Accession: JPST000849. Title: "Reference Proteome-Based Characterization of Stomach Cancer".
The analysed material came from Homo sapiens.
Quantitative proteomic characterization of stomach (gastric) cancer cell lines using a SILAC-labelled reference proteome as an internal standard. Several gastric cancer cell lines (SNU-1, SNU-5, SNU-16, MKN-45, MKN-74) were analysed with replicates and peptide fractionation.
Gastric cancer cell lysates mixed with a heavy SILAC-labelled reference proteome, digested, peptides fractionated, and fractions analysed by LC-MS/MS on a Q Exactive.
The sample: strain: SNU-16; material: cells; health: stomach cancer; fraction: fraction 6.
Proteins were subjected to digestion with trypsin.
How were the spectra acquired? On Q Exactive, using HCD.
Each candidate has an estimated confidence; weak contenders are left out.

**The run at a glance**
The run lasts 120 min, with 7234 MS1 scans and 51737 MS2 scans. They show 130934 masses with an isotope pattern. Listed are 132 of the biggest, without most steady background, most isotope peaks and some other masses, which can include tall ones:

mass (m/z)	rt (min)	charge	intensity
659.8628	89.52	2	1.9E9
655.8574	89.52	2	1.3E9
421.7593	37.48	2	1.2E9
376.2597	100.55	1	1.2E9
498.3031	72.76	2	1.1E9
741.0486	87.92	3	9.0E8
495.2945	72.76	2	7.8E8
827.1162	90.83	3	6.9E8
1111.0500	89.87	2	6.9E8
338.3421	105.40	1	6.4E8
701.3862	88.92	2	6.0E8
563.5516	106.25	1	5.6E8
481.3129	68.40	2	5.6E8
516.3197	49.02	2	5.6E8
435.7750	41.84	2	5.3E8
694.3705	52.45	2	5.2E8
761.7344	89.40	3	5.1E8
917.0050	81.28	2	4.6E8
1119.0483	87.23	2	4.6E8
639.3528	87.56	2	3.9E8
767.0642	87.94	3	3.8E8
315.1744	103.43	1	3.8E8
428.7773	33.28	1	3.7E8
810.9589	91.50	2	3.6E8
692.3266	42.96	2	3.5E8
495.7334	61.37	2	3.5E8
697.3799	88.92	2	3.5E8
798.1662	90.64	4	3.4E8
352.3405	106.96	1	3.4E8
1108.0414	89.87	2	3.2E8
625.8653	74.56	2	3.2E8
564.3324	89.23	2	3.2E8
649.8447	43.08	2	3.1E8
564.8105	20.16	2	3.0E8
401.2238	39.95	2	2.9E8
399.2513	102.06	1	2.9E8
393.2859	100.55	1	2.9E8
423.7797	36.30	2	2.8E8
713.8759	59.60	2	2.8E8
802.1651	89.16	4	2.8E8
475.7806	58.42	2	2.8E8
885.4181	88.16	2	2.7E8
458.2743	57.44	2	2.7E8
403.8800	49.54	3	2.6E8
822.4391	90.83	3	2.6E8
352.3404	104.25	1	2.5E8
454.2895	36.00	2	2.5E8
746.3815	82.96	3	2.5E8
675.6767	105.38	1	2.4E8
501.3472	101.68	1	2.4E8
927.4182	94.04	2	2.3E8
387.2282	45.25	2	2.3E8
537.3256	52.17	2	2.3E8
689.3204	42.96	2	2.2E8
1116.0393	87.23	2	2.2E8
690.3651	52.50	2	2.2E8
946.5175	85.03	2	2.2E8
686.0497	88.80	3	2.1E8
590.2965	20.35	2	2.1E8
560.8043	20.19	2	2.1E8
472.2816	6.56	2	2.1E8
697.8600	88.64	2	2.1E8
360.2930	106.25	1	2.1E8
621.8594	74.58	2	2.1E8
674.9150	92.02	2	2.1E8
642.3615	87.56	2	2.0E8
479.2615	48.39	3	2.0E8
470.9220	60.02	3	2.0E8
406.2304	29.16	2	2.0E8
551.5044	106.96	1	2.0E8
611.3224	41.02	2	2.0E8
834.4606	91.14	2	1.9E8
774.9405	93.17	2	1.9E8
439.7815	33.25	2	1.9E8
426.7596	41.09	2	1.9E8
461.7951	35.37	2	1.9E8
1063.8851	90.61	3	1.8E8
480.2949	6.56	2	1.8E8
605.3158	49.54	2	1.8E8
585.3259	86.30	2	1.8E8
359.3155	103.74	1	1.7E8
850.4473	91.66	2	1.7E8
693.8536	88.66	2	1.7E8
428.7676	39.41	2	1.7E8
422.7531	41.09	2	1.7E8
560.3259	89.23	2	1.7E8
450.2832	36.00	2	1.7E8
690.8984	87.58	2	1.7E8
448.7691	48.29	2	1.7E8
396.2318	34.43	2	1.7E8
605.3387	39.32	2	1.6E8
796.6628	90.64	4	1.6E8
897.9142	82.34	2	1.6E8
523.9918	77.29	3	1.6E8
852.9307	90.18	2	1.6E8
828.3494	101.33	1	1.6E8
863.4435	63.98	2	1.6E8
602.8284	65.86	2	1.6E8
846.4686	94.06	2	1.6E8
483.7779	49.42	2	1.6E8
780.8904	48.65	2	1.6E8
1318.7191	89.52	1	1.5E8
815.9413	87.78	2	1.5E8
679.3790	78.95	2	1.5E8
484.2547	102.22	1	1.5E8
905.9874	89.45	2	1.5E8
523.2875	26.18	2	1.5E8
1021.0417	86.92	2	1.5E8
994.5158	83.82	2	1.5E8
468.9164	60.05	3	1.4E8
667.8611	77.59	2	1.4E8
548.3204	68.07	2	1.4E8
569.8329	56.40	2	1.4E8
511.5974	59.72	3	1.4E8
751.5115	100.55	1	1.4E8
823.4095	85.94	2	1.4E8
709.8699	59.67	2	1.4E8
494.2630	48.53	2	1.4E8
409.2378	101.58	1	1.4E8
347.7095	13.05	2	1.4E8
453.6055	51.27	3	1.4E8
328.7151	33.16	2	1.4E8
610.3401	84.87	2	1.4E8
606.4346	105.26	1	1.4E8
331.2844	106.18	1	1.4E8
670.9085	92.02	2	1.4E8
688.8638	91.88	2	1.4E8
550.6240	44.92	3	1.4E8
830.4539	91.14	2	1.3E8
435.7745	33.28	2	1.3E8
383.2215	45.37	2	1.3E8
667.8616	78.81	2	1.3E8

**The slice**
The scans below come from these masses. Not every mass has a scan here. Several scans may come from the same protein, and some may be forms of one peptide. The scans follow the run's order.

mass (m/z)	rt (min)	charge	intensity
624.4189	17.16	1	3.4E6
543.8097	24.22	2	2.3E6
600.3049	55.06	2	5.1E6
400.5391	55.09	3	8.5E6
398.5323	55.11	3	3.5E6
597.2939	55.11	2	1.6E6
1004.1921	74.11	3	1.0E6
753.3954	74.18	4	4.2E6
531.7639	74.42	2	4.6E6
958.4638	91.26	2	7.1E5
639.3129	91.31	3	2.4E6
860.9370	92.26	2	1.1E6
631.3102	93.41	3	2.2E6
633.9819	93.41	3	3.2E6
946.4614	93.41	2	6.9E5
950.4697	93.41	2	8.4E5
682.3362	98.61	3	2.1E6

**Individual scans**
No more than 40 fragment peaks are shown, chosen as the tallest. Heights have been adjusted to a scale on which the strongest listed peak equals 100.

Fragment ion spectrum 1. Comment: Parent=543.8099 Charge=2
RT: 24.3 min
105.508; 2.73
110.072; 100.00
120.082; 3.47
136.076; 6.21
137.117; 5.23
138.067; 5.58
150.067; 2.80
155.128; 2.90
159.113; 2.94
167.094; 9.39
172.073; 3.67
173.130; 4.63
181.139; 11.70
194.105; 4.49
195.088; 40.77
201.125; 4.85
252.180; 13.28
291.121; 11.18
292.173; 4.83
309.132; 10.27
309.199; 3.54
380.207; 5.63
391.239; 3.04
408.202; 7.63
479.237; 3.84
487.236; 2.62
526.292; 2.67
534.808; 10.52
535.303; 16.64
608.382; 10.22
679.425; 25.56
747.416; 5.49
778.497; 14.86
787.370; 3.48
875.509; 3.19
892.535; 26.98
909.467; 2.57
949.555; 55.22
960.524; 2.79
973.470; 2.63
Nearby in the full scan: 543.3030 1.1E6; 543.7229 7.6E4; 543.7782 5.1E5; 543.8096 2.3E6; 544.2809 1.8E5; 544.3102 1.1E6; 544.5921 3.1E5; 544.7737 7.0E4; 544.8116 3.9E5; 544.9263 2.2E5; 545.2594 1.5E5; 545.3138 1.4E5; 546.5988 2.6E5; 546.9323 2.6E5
Candidates, best first: {"HGNVASLVQR[Label:13C(6)]": "99%"}
Source protein: CD2-associated protein (CD2AP, Q9Y5K6)
Fragment annotation: 110.072 immonium H, 949.555 y9, 195.088 b2, 892.535 y8, 679.425 y6, 535.303 precursor-NH3^2, 778.497 y7, 181.139 y1, 291.121 b3-H2O, 534.808 precursor-H2O^2, 309.132 b3, 608.382 y5, 167.094 a2, 408.202 b4, 380.207 a4, 201.125 internal SL, 292.173 y2-NH3, 173.130 internal SL-CO, 479.237 b5, 172.073 internal GN, 309.199 y2, 875.509 y8-NH3, 391.239 y3-NH3

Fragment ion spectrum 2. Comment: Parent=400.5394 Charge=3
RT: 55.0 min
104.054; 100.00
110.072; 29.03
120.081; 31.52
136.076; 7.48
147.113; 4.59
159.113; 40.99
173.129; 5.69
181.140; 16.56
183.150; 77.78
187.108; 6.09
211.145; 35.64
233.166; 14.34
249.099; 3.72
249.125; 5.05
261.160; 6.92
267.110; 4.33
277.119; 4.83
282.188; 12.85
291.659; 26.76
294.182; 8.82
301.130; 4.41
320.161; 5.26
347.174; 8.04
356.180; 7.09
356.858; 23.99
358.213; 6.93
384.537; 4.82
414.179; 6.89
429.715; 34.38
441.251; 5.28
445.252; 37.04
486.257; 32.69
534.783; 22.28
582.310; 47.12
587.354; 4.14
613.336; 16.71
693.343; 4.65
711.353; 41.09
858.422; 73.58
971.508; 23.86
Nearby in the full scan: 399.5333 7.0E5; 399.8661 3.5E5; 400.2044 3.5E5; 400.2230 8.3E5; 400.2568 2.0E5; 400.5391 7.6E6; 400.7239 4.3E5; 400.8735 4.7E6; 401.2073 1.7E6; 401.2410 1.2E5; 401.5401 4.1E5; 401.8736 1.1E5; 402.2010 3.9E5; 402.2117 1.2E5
Candidates, best first: {"MPLFEHYTR[Label:13C(6)]": "99%"}
Source protein: Cytosol aminopeptidase (LAP3, P28838)
Fragment annotation: 104.054 immonium M, 183.150 internal PL-CO, 858.422 y6, 582.310 y4, 711.353 y5, 445.252 y3, 211.145 internal PL, 429.715 y6^2, 486.257 y7^2, 120.081 immonium F, 110.072 immonium H, 291.659 y4^2, 356.858 y8^3, 971.508 y7, 534.783 y8^2, 181.140 y1, 233.166 internal LF-CO, 282.188 y2, 347.174 y5-H2O^2, 136.076 immonium Y, 356.180 y5^2, 358.213 internal PLF, 261.160 internal LF, 414.179 internal FEH, 249.125 internal FE-CO, 277.119 internal FE, 693.343 y5-H2O, 301.130 internal HY, 267.110 internal EH, 249.099 internal EH-H2O

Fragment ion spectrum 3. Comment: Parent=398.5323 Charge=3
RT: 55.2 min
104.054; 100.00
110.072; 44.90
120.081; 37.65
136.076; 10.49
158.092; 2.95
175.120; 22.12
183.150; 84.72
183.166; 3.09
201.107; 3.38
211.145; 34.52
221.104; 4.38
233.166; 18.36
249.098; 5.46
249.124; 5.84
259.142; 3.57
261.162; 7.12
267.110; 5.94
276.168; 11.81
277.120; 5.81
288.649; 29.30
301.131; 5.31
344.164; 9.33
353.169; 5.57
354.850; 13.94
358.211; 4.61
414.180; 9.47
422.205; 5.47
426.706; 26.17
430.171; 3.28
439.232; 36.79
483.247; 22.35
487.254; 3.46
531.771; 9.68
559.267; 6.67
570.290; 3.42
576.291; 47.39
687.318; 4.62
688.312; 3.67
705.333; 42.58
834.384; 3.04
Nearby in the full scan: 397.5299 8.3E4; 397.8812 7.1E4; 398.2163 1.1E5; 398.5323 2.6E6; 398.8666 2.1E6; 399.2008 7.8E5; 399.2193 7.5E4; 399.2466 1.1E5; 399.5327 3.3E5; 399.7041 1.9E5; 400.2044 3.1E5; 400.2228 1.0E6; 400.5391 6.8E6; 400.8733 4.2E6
Against scan 2, the neutral mass is about 6.02 Da lighter. Shifted by that mass, divided by the ion's charge: that scan's y1 to 175.120, y2 to 276.168, y3 to 439.232, y4 to 576.291, y4^2 to 288.649.
Candidates, best first: {"MPLFEHYTR": "99%"}
Source protein: Cytosol aminopeptidase (LAP3, P28838)
Fragment annotation: 104.054 immonium M, 183.150 internal PL-CO, 576.291 y4, 110.072 immonium H, 705.333 y5, 120.081 immonium F, 439.232 y3, 211.145 internal PL, 288.649 y4^2, 426.706 y6^2, 483.247 y7^2, 175.120 y1, 233.166 internal LF-CO, 354.850 y8^3, 276.168 y2, 136.076 immonium Y, 531.771 y8^2, 414.180 internal FEH, 344.164 y5-H2O^2, 261.162 internal LF, 559.267 y4-NH3, 267.110 internal EH, 249.124 internal FE-CO, 277.120 internal FE, 353.169 y5^2, 422.205 y3-NH3, 249.098 internal EH-H2O, 301.131 internal HY, 687.318 y5-H2O, 358.211 internal PLF, 688.312 y5-NH3, 259.142 y2-NH3, 487.254 internal PLFE, 201.107 a2, 430.171 internal EHY, 834.384 y6-H2O, 158.092 y1-NH3

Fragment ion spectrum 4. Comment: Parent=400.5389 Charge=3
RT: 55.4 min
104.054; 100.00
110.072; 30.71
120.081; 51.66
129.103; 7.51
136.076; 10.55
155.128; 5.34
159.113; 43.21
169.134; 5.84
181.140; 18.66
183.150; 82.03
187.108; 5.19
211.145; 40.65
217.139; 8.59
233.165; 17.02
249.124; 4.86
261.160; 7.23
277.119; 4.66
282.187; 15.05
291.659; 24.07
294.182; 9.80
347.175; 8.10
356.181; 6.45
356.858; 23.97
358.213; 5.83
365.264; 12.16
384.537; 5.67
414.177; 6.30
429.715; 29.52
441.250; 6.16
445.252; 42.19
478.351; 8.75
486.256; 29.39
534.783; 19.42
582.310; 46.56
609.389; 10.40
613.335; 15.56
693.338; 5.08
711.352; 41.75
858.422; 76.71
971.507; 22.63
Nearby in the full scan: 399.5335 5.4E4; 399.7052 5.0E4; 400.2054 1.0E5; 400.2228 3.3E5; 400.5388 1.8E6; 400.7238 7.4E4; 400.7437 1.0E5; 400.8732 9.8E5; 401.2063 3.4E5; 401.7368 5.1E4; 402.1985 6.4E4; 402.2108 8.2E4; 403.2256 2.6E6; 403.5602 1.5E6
Same precursor as scan 2 and at about the same time. The peaks in common include that scan's y5, y5^2, y6, y6^2, y7, y7^2, y8^2 and y8^3.
Candidates, best first: {"MPLFEHYTR[Label:13C(6)]": "99%"}
Source protein: Cytosol aminopeptidase (LAP3, P28838)
Fragment annotation: 104.054 immonium M, 183.150 internal PL-CO, 858.422 y6, 120.081 immonium F, 582.310 y4, 445.252 y3, 711.352 y5, 211.145 internal PL, 110.072 immonium H, 429.715 y6^2, 486.256 y7^2, 291.659 y4^2, 356.858 y8^3, 971.507 y7, 534.783 y8^2, 181.140 y1, 233.165 internal LF-CO, 282.187 y2, 136.076 immonium Y, 347.175 y5-H2O^2, 261.160 internal LF, 356.181 y5^2, 414.177 internal FEH, 358.213 internal PLF, 693.338 y5-H2O, 249.124 internal FE-CO, 277.119 internal FE

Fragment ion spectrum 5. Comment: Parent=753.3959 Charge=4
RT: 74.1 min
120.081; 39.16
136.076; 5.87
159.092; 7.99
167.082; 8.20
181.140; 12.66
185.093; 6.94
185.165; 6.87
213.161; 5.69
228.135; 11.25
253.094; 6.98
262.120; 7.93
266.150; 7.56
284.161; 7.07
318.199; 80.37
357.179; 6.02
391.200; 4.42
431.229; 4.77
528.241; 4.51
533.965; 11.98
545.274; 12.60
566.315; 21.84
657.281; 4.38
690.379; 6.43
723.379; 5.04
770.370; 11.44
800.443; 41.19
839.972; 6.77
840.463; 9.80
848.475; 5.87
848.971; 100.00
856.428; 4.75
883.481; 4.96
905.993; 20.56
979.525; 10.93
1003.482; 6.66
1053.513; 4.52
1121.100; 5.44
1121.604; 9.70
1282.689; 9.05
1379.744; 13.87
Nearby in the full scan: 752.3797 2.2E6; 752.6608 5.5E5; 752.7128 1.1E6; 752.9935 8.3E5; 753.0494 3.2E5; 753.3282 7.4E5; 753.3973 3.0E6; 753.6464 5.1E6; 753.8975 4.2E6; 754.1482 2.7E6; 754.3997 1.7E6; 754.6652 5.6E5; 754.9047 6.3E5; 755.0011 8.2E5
Candidates, best first: {"LNEQEGVPSVFNPPPSR[Label:13C(6)]PLQVNTADHR[Label:13C(6)]": "90%"}
Source protein: FAS-associated factor 2 (FAF2, Q96CS3)
Fragment annotation: 848.971 y15^2, 318.199 y2, 800.443 y14^2, 120.081 immonium F, 566.315 y15^3, 905.993 y16^2, 181.140 y1, 545.274 internal PSVFN, 533.965 y14^3, 770.370 b7, 228.135 b2, 979.525 y17^2, 840.463 y15-NH3^2, 1121.604 y20^2 iso1, 167.082 internal PS-H2O, 262.120 internal FN, 266.150 internal VPS-H2O, 284.161 internal VPS, 253.094 internal DH, 185.093 internal PS, 839.972 y15-H2O^2, 357.179 b3, 1121.100 y20^2, 431.229 internal PSVF

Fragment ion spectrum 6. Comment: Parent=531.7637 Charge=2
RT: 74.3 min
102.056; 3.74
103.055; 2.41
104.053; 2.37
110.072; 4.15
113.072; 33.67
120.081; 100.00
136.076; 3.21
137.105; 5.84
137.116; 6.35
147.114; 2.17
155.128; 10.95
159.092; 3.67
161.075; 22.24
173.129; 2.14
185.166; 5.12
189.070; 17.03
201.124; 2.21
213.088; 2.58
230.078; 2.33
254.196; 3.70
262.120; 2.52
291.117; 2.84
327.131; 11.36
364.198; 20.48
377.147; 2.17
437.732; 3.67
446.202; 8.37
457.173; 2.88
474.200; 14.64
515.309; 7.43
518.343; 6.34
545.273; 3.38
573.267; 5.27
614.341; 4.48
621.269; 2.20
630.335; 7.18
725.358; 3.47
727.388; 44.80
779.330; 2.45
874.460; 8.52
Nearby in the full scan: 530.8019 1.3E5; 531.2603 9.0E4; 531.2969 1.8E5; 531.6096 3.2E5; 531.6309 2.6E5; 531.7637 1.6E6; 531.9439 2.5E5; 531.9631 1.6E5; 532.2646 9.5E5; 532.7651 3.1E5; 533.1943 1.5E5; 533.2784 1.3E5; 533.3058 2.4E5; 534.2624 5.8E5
Candidates, best first: {"GMFPDNFVK[Label:13C(6)15N(2)]": "99%"}
Source protein: CD2-associated protein (CD2AP, Q9Y5K6)
Fragment annotation: 120.081 immonium F, 727.388 y6, 161.075 a2, 364.198 y6^2, 189.070 b2, 474.200 internal FPDN, 327.131 internal PDN, 155.128 y1, 874.460 y7, 515.309 y4, 630.335 y5, 137.116 y1-H2O, 573.267 internal PDNFV, 254.196 y2, 437.732 y7^2, 213.088 internal PD, 262.120 internal NF, 104.053 immonium M, 230.078 internal DN, 377.147 internal DNF

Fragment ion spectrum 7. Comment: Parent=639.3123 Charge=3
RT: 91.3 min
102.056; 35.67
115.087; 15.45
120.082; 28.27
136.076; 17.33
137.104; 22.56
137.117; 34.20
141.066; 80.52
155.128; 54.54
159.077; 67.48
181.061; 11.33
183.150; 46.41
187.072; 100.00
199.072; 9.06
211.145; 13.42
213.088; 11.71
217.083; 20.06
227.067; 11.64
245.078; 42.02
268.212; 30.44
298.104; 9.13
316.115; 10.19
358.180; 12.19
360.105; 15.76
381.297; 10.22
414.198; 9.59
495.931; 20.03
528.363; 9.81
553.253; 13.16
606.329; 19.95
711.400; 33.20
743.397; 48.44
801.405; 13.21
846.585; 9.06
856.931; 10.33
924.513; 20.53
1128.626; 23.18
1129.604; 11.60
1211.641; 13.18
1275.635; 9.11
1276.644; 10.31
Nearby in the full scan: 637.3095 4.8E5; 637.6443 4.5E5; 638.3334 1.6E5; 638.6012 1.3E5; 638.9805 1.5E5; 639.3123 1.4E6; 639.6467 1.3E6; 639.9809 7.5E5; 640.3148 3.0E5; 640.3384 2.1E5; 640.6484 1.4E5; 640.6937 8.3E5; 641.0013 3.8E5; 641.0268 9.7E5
Candidates, best first: {"ADEDPIM[Oxidation]GFHQMFLLK[Label:13C(6)15N(2)]": "99%"}
Source protein: Nuclear transport factor 2 (NUTF2, P61970)
Fragment annotation: 187.072 b2, 159.077 a2, 155.128 y1, 743.397 y12^2, 183.150 internal PI-CO, 245.078 internal DE, 102.056 immonium E, 137.117 y1-H2O, 711.400 y12-CH4SO^2, 268.212 y2, 120.082 immonium F, 1128.626 y9, 217.083 internal DE-CO, 360.105 internal DED, 211.145 internal PI, 358.180 internal PIM[Oxidation], 213.088 internal DP, 227.067 internal DE-H2O, 381.297 y3, 316.115 b3, 528.363 y4, 298.104 b3-H2O

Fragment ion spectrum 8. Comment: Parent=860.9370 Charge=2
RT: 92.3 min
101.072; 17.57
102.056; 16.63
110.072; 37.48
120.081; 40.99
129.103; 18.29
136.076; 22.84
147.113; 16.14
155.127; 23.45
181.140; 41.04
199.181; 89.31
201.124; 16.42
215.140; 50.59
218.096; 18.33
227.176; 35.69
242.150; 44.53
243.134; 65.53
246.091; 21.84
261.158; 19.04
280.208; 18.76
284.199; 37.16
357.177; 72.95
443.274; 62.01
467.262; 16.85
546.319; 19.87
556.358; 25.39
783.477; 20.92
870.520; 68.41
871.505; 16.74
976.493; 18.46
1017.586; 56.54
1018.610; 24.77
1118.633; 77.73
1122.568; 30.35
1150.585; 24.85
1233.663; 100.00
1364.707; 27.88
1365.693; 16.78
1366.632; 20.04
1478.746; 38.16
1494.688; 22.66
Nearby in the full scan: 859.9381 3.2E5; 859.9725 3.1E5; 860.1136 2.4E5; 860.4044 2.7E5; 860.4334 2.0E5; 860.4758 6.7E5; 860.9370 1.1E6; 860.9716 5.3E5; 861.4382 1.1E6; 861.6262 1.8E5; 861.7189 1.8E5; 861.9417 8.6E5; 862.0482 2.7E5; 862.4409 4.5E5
Candidates, best first: {"IENMDTFSNLLYVR[Label:13C(6)]": "99%"}
Source protein: Cell division cycle protein 23 homolog (CDC23, Q9UJX2)
Fragment annotation: 1233.663 y10, 199.181 internal LL-CO, 1118.633 y9, 357.177 b3, 870.520 y7, 243.134 b2, 443.274 y3, 1017.586 y8, 215.140 a2, 181.140 y1, 120.081 immonium F, 1478.746 y12, 227.176 internal LL, 1364.707 y11, 556.358 y4, 136.076 immonium Y, 246.091 internal NM, 783.477 y6, 280.208 y2, 218.096 internal NM-CO, 102.056 immonium E

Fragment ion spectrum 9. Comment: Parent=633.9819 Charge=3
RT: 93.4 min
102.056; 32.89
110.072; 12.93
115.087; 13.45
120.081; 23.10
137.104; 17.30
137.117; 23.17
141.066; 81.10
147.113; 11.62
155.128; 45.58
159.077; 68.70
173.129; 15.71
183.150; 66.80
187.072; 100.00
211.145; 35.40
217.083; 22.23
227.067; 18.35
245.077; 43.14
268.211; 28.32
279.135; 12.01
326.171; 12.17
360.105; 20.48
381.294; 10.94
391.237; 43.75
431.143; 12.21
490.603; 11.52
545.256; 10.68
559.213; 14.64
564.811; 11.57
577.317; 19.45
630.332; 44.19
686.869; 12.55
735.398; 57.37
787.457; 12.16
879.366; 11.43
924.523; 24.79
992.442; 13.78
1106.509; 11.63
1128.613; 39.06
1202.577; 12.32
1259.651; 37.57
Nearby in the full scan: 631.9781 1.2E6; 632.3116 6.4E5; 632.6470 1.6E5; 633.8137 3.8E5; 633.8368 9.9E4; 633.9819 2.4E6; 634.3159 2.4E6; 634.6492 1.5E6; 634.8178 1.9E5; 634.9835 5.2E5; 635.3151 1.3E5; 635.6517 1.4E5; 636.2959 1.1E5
Relative to scan 7, this peptide measures about 15.99 Da lighter. The peaks in common include scan 7's b2, y1, y2, y3 and y9. Moved by the same mass, divided by the ion's charge: that scan's y12^2 to 735.398.
Candidates, best first: {"ADEDPIMGFHQMFLLK[Label:13C(6)15N(2)]": "99%"}
Source protein: Nuclear transport factor 2 (NUTF2, P61970)
Fragment annotation: 187.072 b2, 159.077 a2, 183.150 internal PI-CO, 735.398 y12^2, 155.128 y1, 630.332 y10^2, 245.077 internal DE, 1128.613 y9, 1259.651 y10, 211.145 internal PI, 102.056 immonium E, 268.211 y2, 924.523 y7, 137.117 y1-H2O, 120.081 immonium F, 217.083 internal DE-CO, 360.105 internal DED, 227.067 internal DE-H2O, 110.072 immonium H, 686.869 y11^2, 431.143 b4, 326.171 internal DPI, 787.457 y6, 564.811 y9^2, 381.294 y3

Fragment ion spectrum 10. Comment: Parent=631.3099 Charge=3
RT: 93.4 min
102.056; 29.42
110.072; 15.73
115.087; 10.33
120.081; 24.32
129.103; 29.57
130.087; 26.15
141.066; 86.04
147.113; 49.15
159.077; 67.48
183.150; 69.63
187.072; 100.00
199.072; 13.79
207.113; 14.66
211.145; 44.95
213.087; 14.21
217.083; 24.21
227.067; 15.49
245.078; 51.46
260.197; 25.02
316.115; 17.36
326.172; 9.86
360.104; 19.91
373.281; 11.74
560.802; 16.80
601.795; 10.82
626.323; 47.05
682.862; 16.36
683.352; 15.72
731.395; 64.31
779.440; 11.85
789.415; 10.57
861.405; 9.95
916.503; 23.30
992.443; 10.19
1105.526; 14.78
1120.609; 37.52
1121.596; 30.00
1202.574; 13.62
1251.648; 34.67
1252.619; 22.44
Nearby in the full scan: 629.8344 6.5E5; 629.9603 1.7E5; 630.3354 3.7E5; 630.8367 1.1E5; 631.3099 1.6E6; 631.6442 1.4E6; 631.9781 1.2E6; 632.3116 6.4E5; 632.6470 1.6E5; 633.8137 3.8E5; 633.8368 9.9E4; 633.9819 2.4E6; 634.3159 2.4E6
Compared with scan 9, this peptide measures about 8.02 Da lighter. The peaks in common include that scan's b2. Shifted by that mass: that scan's y1 to 147.113, y2 to 260.197, y3 to 373.281, y6 to 779.440, y7 to 916.503.
Candidates, best first: {"ADEDPIMGFHQMFLLK": "99%"}
Source protein: Nuclear transport factor 2 (NUTF2, P61970)
Fragment annotation: 187.072 b2, 183.150 internal PI-CO, 159.077 a2, 731.395 y12^2, 245.078 internal DE, 147.113 y1, 626.323 y10^2, 211.145 internal PI, 1120.609 y9, 1251.648 y10, 129.103 y1-H2O, 102.056 immonium E, 130.087 y1-NH3, 260.197 y2, 120.081 immonium F, 217.083 internal DE-CO, 916.503 y7, 360.104 internal DED, 316.115 b3, 560.802 y9^2, 682.862 y11^2, 110.072 immonium H, 227.067 internal DE-H2O, 213.087 internal DP, 779.440 y6, 373.281 y3, 326.172 internal DPI

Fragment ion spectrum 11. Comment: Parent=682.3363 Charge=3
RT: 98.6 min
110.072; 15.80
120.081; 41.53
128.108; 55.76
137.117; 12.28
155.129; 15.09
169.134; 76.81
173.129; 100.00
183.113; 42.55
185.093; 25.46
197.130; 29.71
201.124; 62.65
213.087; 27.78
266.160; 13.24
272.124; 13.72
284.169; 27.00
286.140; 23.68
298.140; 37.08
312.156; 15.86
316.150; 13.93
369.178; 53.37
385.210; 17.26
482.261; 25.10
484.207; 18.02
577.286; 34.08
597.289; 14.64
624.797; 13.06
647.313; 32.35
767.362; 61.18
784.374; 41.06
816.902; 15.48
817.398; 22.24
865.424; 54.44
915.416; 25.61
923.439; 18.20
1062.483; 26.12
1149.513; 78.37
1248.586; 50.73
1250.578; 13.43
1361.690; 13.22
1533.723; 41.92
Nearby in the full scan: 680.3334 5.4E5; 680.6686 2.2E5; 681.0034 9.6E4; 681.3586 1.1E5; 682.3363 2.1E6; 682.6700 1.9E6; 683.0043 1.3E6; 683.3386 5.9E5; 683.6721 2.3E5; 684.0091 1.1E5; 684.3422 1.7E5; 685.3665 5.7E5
Candidates, best first: {"VTDPVGDIVSFMHSFEEK[Label:13C(6)15N(2)]": "99%"}
Source protein: FAS-associated factor 2 (FAF2, Q96CS3)
Fragment annotation: 173.129 a2, 1149.513 y9, 169.134 internal PV-CO, 201.124 b2, 767.362 y13^2, 865.424 y15^2, 369.178 internal DPVG, 1248.586 y10, 183.113 b2-H2O, 1533.723 y13, 120.081 immonium F, 784.374 y6, 298.140 b3-H2O, 577.286 y15^3, 647.313 y5, 197.130 internal PV, 213.087 internal DP, 284.169 y2, 1062.483 y8, 915.416 y7, 185.093 internal DP-CO, 482.261 internal PVGDI, 286.140 internal GDI, 817.398 b15^2 iso1, 385.210 internal VGDI, 312.156 internal DPV, 110.072 immonium H, 816.902 b15^2, 155.129 y1, 316.150 b3, 272.124 internal VGD, 266.160 y2-H2O, 624.797 y10^2, 137.117 y1-H2O

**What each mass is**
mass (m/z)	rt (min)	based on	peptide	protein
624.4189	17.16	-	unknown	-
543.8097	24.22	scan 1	HGNVASLVQR[Label:13C(6)]	CD2AP
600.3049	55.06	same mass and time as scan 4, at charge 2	MPLFEHYTR[Label:13C(6)]	LAP3
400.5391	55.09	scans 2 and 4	MPLFEHYTR[Label:13C(6)]	LAP3
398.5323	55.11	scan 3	MPLFEHYTR	LAP3
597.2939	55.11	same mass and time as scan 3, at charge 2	MPLFEHYTR	LAP3
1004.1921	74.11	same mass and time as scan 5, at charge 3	LNEQEGVPSVFNPPPSR[Label:13C(6)]PLQVNTADHR[Label:13C(6)]	FAF2
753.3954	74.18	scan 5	LNEQEGVPSVFNPPPSR[Label:13C(6)]PLQVNTADHR[Label:13C(6)]	FAF2
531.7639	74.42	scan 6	GMFPDNFVK[Label:13C(6)15N(2)]	CD2AP
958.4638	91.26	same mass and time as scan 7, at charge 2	ADEDPIM[Oxidation]GFHQMFLLK[Label:13C(6)15N(2)]	NUTF2
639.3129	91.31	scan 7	ADEDPIM[Oxidation]GFHQMFLLK[Label:13C(6)15N(2)]	NUTF2
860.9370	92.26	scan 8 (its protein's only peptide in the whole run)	IENMDTFSNLLYVR[Label:13C(6)]	CDC23 (rests on one peptide)
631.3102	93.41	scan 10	ADEDPIMGFHQMFLLK	NUTF2
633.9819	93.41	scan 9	ADEDPIMGFHQMFLLK[Label:13C(6)15N(2)]	NUTF2
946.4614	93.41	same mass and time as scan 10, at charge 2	ADEDPIMGFHQMFLLK	NUTF2
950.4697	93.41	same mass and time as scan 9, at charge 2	ADEDPIMGFHQMFLLK[Label:13C(6)15N(2)]	NUTF2
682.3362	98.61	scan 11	VTDPVGDIVSFMHSFEEK[Label:13C(6)15N(2)]	FAF2

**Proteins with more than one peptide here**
- Scans 1 and 6: 2 peptides of CD2-associated protein (CD2AP, Q9Y5K6). These scans cover residues 47-55 and 75-84 of its 639 residues.
- Scans 5 and 11: 2 peptides of FAS-associated factor 2 (FAF2, Q96CS3). These scans cover residues 51-77 and 129-146 of its 445 residues.